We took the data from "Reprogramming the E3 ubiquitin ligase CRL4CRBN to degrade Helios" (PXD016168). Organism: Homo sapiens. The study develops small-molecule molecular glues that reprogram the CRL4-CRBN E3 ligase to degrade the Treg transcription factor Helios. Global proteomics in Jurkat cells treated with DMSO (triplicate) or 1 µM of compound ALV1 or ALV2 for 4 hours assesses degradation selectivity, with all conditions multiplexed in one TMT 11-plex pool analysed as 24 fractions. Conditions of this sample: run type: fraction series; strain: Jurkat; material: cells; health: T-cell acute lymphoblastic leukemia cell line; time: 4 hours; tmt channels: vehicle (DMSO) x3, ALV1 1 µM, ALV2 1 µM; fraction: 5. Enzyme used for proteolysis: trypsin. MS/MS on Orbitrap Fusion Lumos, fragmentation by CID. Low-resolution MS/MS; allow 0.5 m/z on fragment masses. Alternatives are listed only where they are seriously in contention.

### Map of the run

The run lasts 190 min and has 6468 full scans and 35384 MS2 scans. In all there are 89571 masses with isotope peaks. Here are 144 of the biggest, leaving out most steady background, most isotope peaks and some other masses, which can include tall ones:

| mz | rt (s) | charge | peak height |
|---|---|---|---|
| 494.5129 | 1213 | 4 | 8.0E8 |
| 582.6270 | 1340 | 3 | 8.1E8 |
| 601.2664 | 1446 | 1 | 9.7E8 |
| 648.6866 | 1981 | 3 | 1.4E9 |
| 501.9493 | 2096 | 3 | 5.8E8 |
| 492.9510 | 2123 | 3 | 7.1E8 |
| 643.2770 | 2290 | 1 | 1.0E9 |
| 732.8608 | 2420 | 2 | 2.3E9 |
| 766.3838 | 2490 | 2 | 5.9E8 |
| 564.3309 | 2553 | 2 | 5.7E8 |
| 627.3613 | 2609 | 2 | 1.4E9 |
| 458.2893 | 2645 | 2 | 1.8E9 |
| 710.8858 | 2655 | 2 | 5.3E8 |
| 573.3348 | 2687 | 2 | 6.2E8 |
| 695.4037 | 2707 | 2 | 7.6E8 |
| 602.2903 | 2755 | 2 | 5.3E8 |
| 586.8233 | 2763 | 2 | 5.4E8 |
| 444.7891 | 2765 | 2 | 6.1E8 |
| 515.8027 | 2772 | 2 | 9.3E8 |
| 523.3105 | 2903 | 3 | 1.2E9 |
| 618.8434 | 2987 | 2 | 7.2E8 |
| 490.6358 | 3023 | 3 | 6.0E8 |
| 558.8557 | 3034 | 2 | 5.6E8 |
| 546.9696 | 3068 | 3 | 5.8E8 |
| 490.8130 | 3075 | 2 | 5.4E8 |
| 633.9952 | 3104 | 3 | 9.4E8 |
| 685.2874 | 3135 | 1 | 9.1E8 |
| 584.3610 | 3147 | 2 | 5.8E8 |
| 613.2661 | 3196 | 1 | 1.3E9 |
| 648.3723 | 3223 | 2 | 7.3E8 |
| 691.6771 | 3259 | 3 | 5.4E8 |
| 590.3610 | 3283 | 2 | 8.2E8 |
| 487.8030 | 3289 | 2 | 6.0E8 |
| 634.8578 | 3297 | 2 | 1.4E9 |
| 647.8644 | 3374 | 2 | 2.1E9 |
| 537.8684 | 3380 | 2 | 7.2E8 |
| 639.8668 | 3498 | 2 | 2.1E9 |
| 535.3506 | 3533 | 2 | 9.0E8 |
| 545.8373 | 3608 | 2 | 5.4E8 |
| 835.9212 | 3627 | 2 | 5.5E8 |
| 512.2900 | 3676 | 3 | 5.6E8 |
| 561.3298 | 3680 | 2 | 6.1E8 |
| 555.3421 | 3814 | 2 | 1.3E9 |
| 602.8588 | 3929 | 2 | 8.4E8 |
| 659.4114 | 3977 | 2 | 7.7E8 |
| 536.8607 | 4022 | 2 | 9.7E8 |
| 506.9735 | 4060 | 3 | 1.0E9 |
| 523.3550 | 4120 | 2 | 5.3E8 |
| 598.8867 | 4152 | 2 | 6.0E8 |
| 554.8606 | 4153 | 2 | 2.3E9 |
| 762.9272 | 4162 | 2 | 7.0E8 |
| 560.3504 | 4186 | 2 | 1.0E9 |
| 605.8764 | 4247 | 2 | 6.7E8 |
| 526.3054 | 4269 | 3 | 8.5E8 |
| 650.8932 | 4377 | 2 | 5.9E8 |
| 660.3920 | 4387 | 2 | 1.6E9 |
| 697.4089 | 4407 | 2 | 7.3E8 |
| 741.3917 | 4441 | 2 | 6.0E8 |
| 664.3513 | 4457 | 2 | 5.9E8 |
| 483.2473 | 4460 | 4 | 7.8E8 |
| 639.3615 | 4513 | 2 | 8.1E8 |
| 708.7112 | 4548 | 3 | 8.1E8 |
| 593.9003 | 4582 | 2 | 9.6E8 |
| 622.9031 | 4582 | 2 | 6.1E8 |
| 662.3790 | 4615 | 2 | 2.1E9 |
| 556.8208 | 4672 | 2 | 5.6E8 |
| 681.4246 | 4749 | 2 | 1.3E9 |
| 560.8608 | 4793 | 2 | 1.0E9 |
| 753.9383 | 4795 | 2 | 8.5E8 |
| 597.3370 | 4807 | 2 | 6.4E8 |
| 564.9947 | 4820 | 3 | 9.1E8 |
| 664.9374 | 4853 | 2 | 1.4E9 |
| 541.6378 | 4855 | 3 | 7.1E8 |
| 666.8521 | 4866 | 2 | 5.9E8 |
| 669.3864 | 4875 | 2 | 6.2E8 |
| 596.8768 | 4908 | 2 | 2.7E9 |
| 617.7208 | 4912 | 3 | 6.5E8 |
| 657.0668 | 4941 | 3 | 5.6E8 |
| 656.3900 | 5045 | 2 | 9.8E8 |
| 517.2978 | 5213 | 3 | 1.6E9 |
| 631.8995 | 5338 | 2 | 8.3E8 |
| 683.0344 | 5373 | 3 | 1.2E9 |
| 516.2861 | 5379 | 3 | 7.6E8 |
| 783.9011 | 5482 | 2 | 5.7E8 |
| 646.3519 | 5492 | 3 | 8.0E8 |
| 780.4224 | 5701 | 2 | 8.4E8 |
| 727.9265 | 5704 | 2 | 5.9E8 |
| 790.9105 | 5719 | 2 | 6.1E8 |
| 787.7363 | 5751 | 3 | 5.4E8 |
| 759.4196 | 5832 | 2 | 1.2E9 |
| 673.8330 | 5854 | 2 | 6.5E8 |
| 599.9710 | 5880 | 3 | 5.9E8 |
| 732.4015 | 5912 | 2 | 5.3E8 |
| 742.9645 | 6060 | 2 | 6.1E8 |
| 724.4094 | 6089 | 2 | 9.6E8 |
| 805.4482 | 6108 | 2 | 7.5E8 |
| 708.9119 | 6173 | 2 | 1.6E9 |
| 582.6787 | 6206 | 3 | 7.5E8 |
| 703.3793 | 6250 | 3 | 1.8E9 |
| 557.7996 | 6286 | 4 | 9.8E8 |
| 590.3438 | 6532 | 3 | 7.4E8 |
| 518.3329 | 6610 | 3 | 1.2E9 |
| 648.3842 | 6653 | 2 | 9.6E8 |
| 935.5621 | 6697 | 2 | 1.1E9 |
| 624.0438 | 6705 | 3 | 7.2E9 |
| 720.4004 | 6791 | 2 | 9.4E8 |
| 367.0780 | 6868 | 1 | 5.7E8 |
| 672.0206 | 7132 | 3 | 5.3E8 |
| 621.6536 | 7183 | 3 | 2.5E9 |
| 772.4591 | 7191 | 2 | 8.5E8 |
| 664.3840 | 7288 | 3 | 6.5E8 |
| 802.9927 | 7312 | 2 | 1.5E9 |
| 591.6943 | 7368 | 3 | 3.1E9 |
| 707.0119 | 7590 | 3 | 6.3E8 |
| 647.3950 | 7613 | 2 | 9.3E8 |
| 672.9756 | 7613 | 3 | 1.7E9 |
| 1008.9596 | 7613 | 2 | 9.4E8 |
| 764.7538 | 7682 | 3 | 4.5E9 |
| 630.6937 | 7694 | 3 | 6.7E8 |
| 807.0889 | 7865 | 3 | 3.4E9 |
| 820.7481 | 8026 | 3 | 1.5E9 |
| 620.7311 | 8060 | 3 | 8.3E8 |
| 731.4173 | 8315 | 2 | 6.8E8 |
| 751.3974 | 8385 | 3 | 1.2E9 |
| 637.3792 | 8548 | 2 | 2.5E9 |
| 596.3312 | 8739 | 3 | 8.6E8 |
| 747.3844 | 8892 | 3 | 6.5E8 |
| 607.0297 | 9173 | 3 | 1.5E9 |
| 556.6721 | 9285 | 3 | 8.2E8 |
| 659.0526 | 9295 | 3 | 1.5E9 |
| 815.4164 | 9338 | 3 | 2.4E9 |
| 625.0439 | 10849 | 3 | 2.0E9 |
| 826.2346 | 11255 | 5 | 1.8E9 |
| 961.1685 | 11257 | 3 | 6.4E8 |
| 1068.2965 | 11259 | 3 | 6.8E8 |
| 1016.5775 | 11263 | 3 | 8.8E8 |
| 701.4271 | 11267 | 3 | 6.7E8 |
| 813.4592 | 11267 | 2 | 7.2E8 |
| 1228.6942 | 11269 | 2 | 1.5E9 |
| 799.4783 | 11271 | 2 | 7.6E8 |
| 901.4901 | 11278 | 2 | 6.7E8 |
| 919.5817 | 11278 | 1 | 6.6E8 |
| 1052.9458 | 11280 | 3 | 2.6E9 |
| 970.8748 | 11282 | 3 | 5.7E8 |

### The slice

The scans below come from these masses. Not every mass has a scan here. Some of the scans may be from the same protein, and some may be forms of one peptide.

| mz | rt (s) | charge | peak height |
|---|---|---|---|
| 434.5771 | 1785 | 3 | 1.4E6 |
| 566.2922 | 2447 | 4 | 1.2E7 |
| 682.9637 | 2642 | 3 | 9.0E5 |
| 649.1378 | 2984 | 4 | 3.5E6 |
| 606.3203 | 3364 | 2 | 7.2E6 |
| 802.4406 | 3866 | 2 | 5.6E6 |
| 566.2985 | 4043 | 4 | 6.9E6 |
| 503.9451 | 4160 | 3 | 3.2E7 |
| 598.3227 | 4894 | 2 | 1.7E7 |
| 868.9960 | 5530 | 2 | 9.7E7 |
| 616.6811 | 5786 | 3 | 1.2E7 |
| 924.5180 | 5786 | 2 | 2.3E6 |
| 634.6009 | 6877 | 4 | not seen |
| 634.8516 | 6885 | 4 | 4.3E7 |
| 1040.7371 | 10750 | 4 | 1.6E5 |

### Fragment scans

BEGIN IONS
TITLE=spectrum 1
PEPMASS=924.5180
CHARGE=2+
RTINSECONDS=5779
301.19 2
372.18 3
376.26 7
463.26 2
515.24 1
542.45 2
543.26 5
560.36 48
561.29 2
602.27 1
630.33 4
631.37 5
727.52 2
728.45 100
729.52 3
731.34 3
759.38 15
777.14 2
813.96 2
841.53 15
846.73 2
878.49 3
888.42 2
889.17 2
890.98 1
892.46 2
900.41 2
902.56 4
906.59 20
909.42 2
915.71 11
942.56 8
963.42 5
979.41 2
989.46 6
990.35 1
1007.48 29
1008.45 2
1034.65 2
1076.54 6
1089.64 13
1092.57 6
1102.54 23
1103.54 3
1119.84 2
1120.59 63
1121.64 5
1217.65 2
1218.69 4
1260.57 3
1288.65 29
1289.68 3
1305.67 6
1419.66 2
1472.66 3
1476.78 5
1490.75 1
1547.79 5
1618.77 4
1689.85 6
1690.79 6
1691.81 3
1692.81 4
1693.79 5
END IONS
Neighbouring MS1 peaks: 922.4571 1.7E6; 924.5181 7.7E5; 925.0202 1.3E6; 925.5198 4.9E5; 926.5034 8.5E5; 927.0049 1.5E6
Peak labels: {"376.26": "y1", "463.26": "y2", "560.36": "y3", "631.37": "y4", "728.45": "y5", "841.53": "y6", "942.56": "y7", "1089.64": "y8", "1218.69": "y9", "1305.67": "y10", "1476.78": "y12", "1547.79": "y13", "301.19": "b1", "372.18": "b2", "543.26": "b4", "630.33": "b5", "759.38": "b6", "906.59": "b7", "1007.48": "b8", "1120.59": "b9", "1217.65": "b10", "1288.65": "b11", "1472.66": "b13", "888.42": "b7-H2O", "989.46": "b8-H2O", "1102.54": "b9-H2O", "731.34": "a6", "878.49": "a7", "1092.57": "a9", "1260.57": "a11", "915.71": "prec-H2O++", "561.29": "y3 M+1", "729.52": "y5 M+1", "990.35": "b8-H2O M+1", "1008.45": "b8 M+1", "1121.64": "b9 M+1", "1289.68": "b11 M+1"}
ID: [+229.1629]-AAGNSEFTLPAPSK[+229.1629]
Match probability: 0.99

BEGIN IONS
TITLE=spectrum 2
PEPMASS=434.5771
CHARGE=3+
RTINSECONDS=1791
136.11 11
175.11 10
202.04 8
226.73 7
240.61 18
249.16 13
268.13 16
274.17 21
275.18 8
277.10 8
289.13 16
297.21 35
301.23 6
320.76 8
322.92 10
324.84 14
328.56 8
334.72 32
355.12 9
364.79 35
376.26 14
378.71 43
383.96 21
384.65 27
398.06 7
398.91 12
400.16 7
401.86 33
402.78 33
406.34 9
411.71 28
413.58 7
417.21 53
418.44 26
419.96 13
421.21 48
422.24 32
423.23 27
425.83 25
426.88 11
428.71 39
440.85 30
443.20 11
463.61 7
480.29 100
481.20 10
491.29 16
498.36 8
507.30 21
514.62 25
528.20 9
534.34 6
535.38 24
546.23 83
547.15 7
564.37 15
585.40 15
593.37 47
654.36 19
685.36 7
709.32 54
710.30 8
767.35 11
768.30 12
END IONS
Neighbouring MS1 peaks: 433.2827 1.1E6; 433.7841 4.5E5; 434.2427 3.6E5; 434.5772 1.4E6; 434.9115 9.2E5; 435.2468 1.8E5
Peak labels: {"175.11": "y1", "289.13": "y3", "417.21": "y4", "546.23": "y5", "709.32": "y6", "355.12": "y6++", "411.71": "y7++", "240.61": "b2++", "593.37": "b3", "297.21": "b3++", "378.71": "b4++", "443.20": "b5++", "507.30": "b6++", "564.37": "b8++", "400.16": "y4-NH3", "498.36": "b6-H2O++", "480.29": "b2 or y8++", "428.71": "prec-H2O+++", "136.11": "immonium Y", "547.15": "y5 M+1", "710.30": "y6 M+1"}
ID: [+229.1629]-LHLYEQGGR
Match probability: 0.99

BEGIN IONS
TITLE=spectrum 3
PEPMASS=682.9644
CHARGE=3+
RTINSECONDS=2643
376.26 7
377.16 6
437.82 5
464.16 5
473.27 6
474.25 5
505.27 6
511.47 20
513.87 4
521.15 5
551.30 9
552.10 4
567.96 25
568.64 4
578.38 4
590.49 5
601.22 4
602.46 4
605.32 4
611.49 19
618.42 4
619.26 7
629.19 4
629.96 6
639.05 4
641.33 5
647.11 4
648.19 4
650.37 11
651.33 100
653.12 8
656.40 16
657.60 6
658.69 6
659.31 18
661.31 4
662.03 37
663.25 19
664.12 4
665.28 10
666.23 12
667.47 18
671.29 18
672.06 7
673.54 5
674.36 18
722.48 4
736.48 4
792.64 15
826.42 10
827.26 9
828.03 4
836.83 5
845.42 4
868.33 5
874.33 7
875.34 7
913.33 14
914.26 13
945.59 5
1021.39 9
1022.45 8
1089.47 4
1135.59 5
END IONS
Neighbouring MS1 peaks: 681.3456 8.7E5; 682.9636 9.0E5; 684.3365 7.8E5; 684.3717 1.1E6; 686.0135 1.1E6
Peak labels: {"464.16": "y4", "551.30": "y5", "666.23": "y6", "826.42": "y7", "913.33": "y8", "513.87": "y9++", "651.33": "y11++", "874.33": "b6", "1021.39": "b7", "511.47": "b7++", "567.96": "b8++", "611.49": "b9++", "792.64": "b12++", "473.27": "a3", "552.10": "y5 M+1"}
ID: [+229.1629]-SPSEDEFLSC[+57.0215]DSSSDR
Match probability: 0.99

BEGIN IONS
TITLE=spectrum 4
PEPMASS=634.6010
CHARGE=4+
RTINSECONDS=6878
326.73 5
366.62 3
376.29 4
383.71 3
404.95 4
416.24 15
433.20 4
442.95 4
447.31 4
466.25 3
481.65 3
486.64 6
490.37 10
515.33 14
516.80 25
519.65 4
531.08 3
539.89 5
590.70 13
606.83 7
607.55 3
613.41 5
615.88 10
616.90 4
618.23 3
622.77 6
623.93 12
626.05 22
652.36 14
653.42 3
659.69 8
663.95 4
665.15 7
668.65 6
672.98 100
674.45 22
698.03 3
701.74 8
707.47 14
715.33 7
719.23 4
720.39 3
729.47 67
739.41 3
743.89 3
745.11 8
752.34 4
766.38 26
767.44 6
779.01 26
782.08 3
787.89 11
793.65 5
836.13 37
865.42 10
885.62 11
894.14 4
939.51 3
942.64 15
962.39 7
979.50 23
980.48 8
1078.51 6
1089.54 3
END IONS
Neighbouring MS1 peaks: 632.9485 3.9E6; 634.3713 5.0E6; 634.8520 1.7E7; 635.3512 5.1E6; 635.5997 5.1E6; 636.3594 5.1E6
Peak labels: {"416.24": "y3", "515.33": "y4", "652.36": "y5", "766.38": "y6", "383.71": "y6++", "865.42": "y7", "433.20": "y7++", "979.50": "y8", "490.37": "y8++", "1078.51": "y9", "539.89": "y9++", "752.34": "y13++", "516.80": "b6++", "615.88": "b8++", "672.98": "b9++", "729.47": "b10++", "779.01": "b11++", "836.13": "b12++", "885.62": "b13++", "942.64": "b14++", "674.45": "b15+++", "707.47": "b16+++", "745.11": "b17+++", "787.89": "b18+++", "466.25": "b2-NH3", "767.44": "y6 M+1", "980.48": "y8 M+1"}
ID: [+229.1629]-RPFC[+57.0215]IEPTNIVNVNHVIQR
Match probability: 0.99

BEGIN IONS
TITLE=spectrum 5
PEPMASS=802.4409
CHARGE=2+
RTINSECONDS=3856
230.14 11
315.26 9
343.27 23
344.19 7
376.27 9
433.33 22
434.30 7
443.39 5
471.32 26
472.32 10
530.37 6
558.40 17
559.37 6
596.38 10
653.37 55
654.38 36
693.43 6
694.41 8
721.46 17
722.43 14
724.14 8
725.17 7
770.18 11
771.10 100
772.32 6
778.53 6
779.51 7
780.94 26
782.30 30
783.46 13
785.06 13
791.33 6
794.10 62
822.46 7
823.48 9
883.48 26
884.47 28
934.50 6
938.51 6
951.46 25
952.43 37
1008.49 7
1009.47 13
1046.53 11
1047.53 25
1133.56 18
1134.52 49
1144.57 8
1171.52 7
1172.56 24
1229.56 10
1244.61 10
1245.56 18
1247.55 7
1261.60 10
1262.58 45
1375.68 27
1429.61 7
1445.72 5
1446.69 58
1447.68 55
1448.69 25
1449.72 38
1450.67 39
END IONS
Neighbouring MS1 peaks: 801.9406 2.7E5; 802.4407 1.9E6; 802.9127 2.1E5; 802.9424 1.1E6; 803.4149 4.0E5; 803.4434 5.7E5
Peak labels: {"376.27": "y1", "433.33": "y2", "596.38": "y3", "653.37": "y4", "782.30": "y5", "883.48": "y6", "1046.53": "y7", "1133.56": "y8", "1261.60": "y9", "343.27": "b1", "471.32": "b2", "558.40": "b3", "721.46": "b4", "822.46": "b5", "951.46": "b6", "1008.49": "b7", "1171.52": "b8", "1244.61": "y9-NH3", "934.50": "b6-NH3", "315.26": "a1", "443.39": "a2", "530.37": "a3", "693.43": "a4", "434.30": "y2 M+1", "472.32": "b2 M+1", "559.37": "b3 M+1", "783.46": "y5 M+1"}
ID: [+229.1629]-LQSYTEGYGK[+229.1629]
Match probability: 0.99

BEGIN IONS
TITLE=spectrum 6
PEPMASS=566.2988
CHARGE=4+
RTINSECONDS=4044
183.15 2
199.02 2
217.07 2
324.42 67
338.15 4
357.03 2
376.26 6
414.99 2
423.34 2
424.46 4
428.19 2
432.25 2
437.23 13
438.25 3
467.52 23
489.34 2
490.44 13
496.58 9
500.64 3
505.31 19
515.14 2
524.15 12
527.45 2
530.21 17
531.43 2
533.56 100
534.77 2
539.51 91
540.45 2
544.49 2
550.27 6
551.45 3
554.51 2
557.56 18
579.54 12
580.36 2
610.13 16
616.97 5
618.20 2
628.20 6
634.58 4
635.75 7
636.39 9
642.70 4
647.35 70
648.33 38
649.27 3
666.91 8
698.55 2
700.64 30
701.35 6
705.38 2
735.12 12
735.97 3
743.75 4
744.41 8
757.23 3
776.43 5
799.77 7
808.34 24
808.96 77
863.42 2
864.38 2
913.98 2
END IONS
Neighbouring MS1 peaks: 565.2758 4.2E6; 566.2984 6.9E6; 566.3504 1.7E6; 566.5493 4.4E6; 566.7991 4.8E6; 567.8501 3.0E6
Peak labels: {"338.15": "y2", "437.23": "y3", "550.27": "y4", "647.35": "y5", "324.42": "y5++", "776.43": "y6", "432.25": "y7++", "610.13": "y10++", "666.91": "y11++", "579.54": "b7++", "635.75": "b8++", "700.64": "b9++", "467.52": "b9+++", "808.34": "b11++", "539.51": "b11+++", "735.12": "b10-H2O++", "496.58": "b10+++ or y8++", "438.25": "y3 M+1", "551.45": "y4 M+1", "648.33": "y5 M+1"}
ID: [+229.1629]-YRHDENILESEPIVYR
Match probability: 0.99

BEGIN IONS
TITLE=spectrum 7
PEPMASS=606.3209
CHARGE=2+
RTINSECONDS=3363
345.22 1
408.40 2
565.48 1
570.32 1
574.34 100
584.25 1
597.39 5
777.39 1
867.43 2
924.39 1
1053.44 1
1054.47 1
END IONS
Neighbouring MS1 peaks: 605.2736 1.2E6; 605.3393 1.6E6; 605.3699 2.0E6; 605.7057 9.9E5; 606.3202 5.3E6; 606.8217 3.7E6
Peak labels: {"345.22": "b1", "777.39": "b5", "924.39": "b6", "597.39": "prec-H2O++"}
ID: [+229.1629]-DTMSLM[+15.9949]IR
Match probability: 0.85
Could also be: [+229.1629]-DTM[+15.9949]SLMIR 0.05

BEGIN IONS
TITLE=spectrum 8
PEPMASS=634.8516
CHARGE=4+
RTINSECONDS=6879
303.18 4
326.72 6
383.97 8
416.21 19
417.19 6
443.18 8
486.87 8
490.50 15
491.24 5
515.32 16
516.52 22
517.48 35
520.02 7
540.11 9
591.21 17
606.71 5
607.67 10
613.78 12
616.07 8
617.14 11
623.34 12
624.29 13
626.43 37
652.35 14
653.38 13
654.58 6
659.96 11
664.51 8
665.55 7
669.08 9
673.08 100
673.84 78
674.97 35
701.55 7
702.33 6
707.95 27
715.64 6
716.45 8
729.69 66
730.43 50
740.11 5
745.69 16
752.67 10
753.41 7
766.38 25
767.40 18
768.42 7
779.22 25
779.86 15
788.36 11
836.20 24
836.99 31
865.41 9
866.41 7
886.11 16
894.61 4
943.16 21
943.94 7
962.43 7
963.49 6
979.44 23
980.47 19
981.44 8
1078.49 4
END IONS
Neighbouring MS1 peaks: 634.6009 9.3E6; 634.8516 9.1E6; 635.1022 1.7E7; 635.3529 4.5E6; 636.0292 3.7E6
Peak labels: {"303.18": "y2", "416.21": "y3", "515.32": "y4", "652.35": "y5", "326.72": "y5++", "766.38": "y6", "865.41": "y7", "979.44": "y8", "490.50": "y8++", "1078.49": "y9", "540.11": "y9++", "752.67": "y13++", "673.08": "b9++", "729.69": "b10++", "779.22": "b11++", "836.20": "b12++", "962.43": "y8-NH3", "417.19": "y3 M+1"}
ID: [+229.1629]-RPFC[+57.0215]IEPTNIVNVNHVIQR picked at isotope +1
Match probability: 0.95

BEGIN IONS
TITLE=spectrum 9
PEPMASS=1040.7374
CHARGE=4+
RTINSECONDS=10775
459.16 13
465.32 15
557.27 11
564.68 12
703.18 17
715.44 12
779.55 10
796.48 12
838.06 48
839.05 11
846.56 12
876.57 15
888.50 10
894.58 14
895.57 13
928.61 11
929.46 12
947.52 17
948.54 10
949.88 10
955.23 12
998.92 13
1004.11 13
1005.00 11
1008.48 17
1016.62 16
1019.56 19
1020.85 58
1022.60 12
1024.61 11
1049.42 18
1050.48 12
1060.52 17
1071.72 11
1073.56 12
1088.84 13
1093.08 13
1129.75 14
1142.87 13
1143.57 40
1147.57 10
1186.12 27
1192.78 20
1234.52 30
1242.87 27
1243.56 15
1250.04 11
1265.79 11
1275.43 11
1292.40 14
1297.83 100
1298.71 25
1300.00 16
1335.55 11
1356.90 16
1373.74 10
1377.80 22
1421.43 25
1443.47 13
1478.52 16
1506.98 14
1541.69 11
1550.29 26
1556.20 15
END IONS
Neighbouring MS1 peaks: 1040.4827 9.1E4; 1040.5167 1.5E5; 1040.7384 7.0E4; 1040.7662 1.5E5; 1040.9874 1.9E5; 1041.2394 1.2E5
Peak labels: {"459.16": "y3", "876.57": "y13++", "949.88": "y14++", "1192.78": "y19++", "1297.83": "y21++", "1377.80": "y22++", "1421.43": "y23++", "1478.52": "y24++", "1506.98": "y25++", "1550.29": "y26++", "1071.72": "y27+++", "557.27": "b3", "846.56": "b5", "947.52": "b6", "1060.52": "b7", "1147.57": "b8", "929.46": "b6-H2O", "948.54": "b6 M+1"}
ID: [+229.1629]-DVLC[+57.0215]ETLSGNSC[+57.0215]PLVTITAM[+15.9949]PESNYYEHIC[+57.0215]HFR picked at isotope +1
Match probability: 0.90

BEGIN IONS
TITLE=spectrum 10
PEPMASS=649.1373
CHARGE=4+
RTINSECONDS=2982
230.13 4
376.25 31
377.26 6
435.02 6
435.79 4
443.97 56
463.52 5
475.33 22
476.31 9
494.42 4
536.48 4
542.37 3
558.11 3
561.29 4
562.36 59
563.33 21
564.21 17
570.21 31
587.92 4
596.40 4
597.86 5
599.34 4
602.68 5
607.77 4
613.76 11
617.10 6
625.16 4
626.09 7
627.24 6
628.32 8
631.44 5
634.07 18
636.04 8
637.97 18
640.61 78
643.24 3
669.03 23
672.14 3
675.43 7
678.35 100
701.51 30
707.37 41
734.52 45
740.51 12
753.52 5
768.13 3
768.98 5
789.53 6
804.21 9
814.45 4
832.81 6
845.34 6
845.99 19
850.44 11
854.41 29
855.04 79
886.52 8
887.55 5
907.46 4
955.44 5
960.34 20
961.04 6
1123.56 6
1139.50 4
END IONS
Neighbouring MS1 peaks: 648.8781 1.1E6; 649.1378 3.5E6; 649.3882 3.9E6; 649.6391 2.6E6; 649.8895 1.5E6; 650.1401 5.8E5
Peak labels: {"376.25": "y1", "475.33": "y2", "562.36": "y3", "675.43": "y4", "789.53": "y5", "886.52": "y6", "443.97": "y6++", "494.42": "y7++", "636.04": "y16+++", "753.52": "b10++", "804.21": "b11++", "854.41": "b12++", "570.21": "b12+++", "960.34": "b14++", "640.61": "b14+++", "678.35": "b15+++", "707.37": "b16+++", "740.51": "b17+++", "377.26": "y1 M+1", "476.31": "y2 M+1", "563.33": "y3 M+1", "887.55": "y6 M+1"}
ID: [+229.1629]-TK[+229.1629]PPRPDSPATTPNISVK[+229.1629]
Match probability: 0.99

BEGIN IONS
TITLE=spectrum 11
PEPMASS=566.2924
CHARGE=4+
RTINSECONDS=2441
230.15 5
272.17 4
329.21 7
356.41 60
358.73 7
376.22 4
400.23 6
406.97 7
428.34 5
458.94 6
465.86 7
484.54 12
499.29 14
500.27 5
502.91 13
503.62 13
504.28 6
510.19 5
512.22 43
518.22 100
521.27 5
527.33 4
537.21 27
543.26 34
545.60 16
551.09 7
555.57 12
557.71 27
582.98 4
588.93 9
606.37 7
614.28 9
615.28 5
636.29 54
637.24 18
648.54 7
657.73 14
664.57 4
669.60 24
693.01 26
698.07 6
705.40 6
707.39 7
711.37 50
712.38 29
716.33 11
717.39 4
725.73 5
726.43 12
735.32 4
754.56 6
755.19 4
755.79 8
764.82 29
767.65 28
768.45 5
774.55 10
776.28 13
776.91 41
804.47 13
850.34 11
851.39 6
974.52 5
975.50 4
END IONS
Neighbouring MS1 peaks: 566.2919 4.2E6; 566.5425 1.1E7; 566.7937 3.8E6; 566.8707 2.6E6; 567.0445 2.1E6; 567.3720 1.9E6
Peak labels: {"272.17": "y2", "400.23": "y3", "499.29": "y4", "614.28": "y5", "711.37": "y6", "356.41": "y6++", "657.73": "y11++", "764.82": "y13++", "543.26": "y14+++", "521.27": "b3", "636.29": "b4", "735.32": "b5", "850.34": "b6", "669.60": "b10++", "484.54": "b11+++", "776.28": "b12++", "518.22": "b12+++", "588.93": "b14+++", "767.65": "b12-H2O++", "500.27": "y4 M+1", "615.28": "y5 M+1", "637.24": "b4 M+1", "712.38": "y6 M+1", "851.39": "b6 M+1"}
ID: [+229.1629]-YGADVDVNHHLTPDVQPR
Match probability: 0.99

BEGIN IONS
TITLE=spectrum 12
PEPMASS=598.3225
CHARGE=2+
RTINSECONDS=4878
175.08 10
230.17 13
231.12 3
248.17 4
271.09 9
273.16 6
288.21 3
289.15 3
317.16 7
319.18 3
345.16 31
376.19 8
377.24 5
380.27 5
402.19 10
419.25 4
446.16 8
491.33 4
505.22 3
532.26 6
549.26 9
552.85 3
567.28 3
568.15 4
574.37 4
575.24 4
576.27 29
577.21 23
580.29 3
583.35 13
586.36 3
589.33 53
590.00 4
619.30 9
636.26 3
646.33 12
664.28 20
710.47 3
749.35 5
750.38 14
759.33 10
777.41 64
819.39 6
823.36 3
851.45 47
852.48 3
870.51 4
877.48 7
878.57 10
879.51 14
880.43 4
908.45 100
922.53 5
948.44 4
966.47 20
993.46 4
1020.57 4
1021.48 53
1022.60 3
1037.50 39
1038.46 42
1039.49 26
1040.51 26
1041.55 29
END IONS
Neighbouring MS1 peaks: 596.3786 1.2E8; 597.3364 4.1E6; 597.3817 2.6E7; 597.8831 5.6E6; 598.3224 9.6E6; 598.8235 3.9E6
Against scan 7, the neutral mass is about 16.00 Da lighter. Shared peaks include scan 7's b1 and b5. Shifted by that mass: scan 7's b6 to 908.45.
Peak labels: {"175.08": "y1", "288.21": "y2", "419.25": "y3", "532.26": "y4", "619.30": "y5", "750.38": "y6", "851.45": "y7", "345.16": "b1", "446.16": "b2", "577.21": "b3", "664.28": "b4", "777.41": "b5", "908.45": "b6", "1021.48": "b7", "271.09": "y2-NH3", "402.19": "y3-NH3", "646.33": "b4-H2O", "759.33": "b5-H2O", "317.16": "a1", "549.26": "a3", "636.26": "a4", "749.35": "a5", "993.46": "a7", "589.33": "prec-H2O++", "852.48": "y7 M+1", "1022.60": "b7 M+1"}
ID: [+229.1629]-DTMSLMIR
Match probability: 0.99

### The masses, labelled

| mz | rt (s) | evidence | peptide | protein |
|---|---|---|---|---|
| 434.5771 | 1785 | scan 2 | [+229.1629]-LHLYEQGGR | UBN1 |
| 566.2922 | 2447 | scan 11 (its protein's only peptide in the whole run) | [+229.1629]-YGADVDVNHHLTPDVQPR | ASB1 (rests on one peptide) |
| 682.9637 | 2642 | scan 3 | [+229.1629]-SPSEDEFLSC[+57.0215]DSSSDR | USP20 |
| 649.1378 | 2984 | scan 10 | [+229.1629]-TK[+229.1629]PPRPDSPATTPNISVK[+229.1629] | ELF1 |
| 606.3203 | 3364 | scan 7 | [+229.1629]-DTMSLM[+15.9949]IR (site uncertain) | GTF3C5 |
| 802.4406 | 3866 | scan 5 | [+229.1629]-LQSYTEGYGK[+229.1629] | SLC38A9 |
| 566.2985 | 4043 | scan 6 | [+229.1629]-YRHDENILESEPIVYR | EDC3 |
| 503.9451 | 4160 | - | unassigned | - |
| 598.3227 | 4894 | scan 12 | [+229.1629]-DTMSLMIR | GTF3C5 |
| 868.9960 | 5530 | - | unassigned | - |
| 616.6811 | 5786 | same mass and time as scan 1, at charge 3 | [+229.1629]-AAGNSEFTLPAPSK[+229.1629] | UBN1 |
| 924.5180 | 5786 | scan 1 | [+229.1629]-AAGNSEFTLPAPSK[+229.1629] | UBN1 |
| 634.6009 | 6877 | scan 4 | [+229.1629]-RPFC[+57.0215]IEPTNIVNVNHVIQR | SLC38A9 |
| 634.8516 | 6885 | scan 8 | [+229.1629]-RPFC[+57.0215]IEPTNIVNVNHVIQR picked at isotope +1 | SLC38A9 |
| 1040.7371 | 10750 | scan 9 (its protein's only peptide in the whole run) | [+229.1629]-DVLC[+57.0215]ETLSGNSC[+57.0215]PLVTITAM[+15.9949]PESNYYEHIC[+57.0215]HFR picked at isotope +1 | AGTPBP1 (rests on one peptide) |

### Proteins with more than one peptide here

- Scans 1 and 2: 2 peptides of Ubinuclein-1 (UBN1, Q9NPG3). These scans cover residues 432-440 and 687-700 of its 1134 residues.
- Scans 4, 5 and 8: 2 peptides of Neutral amino acid transporter 9 (SLC38A9, Q8NBW4). These scans cover residues 38-56 and 107-116 of its 561 residues.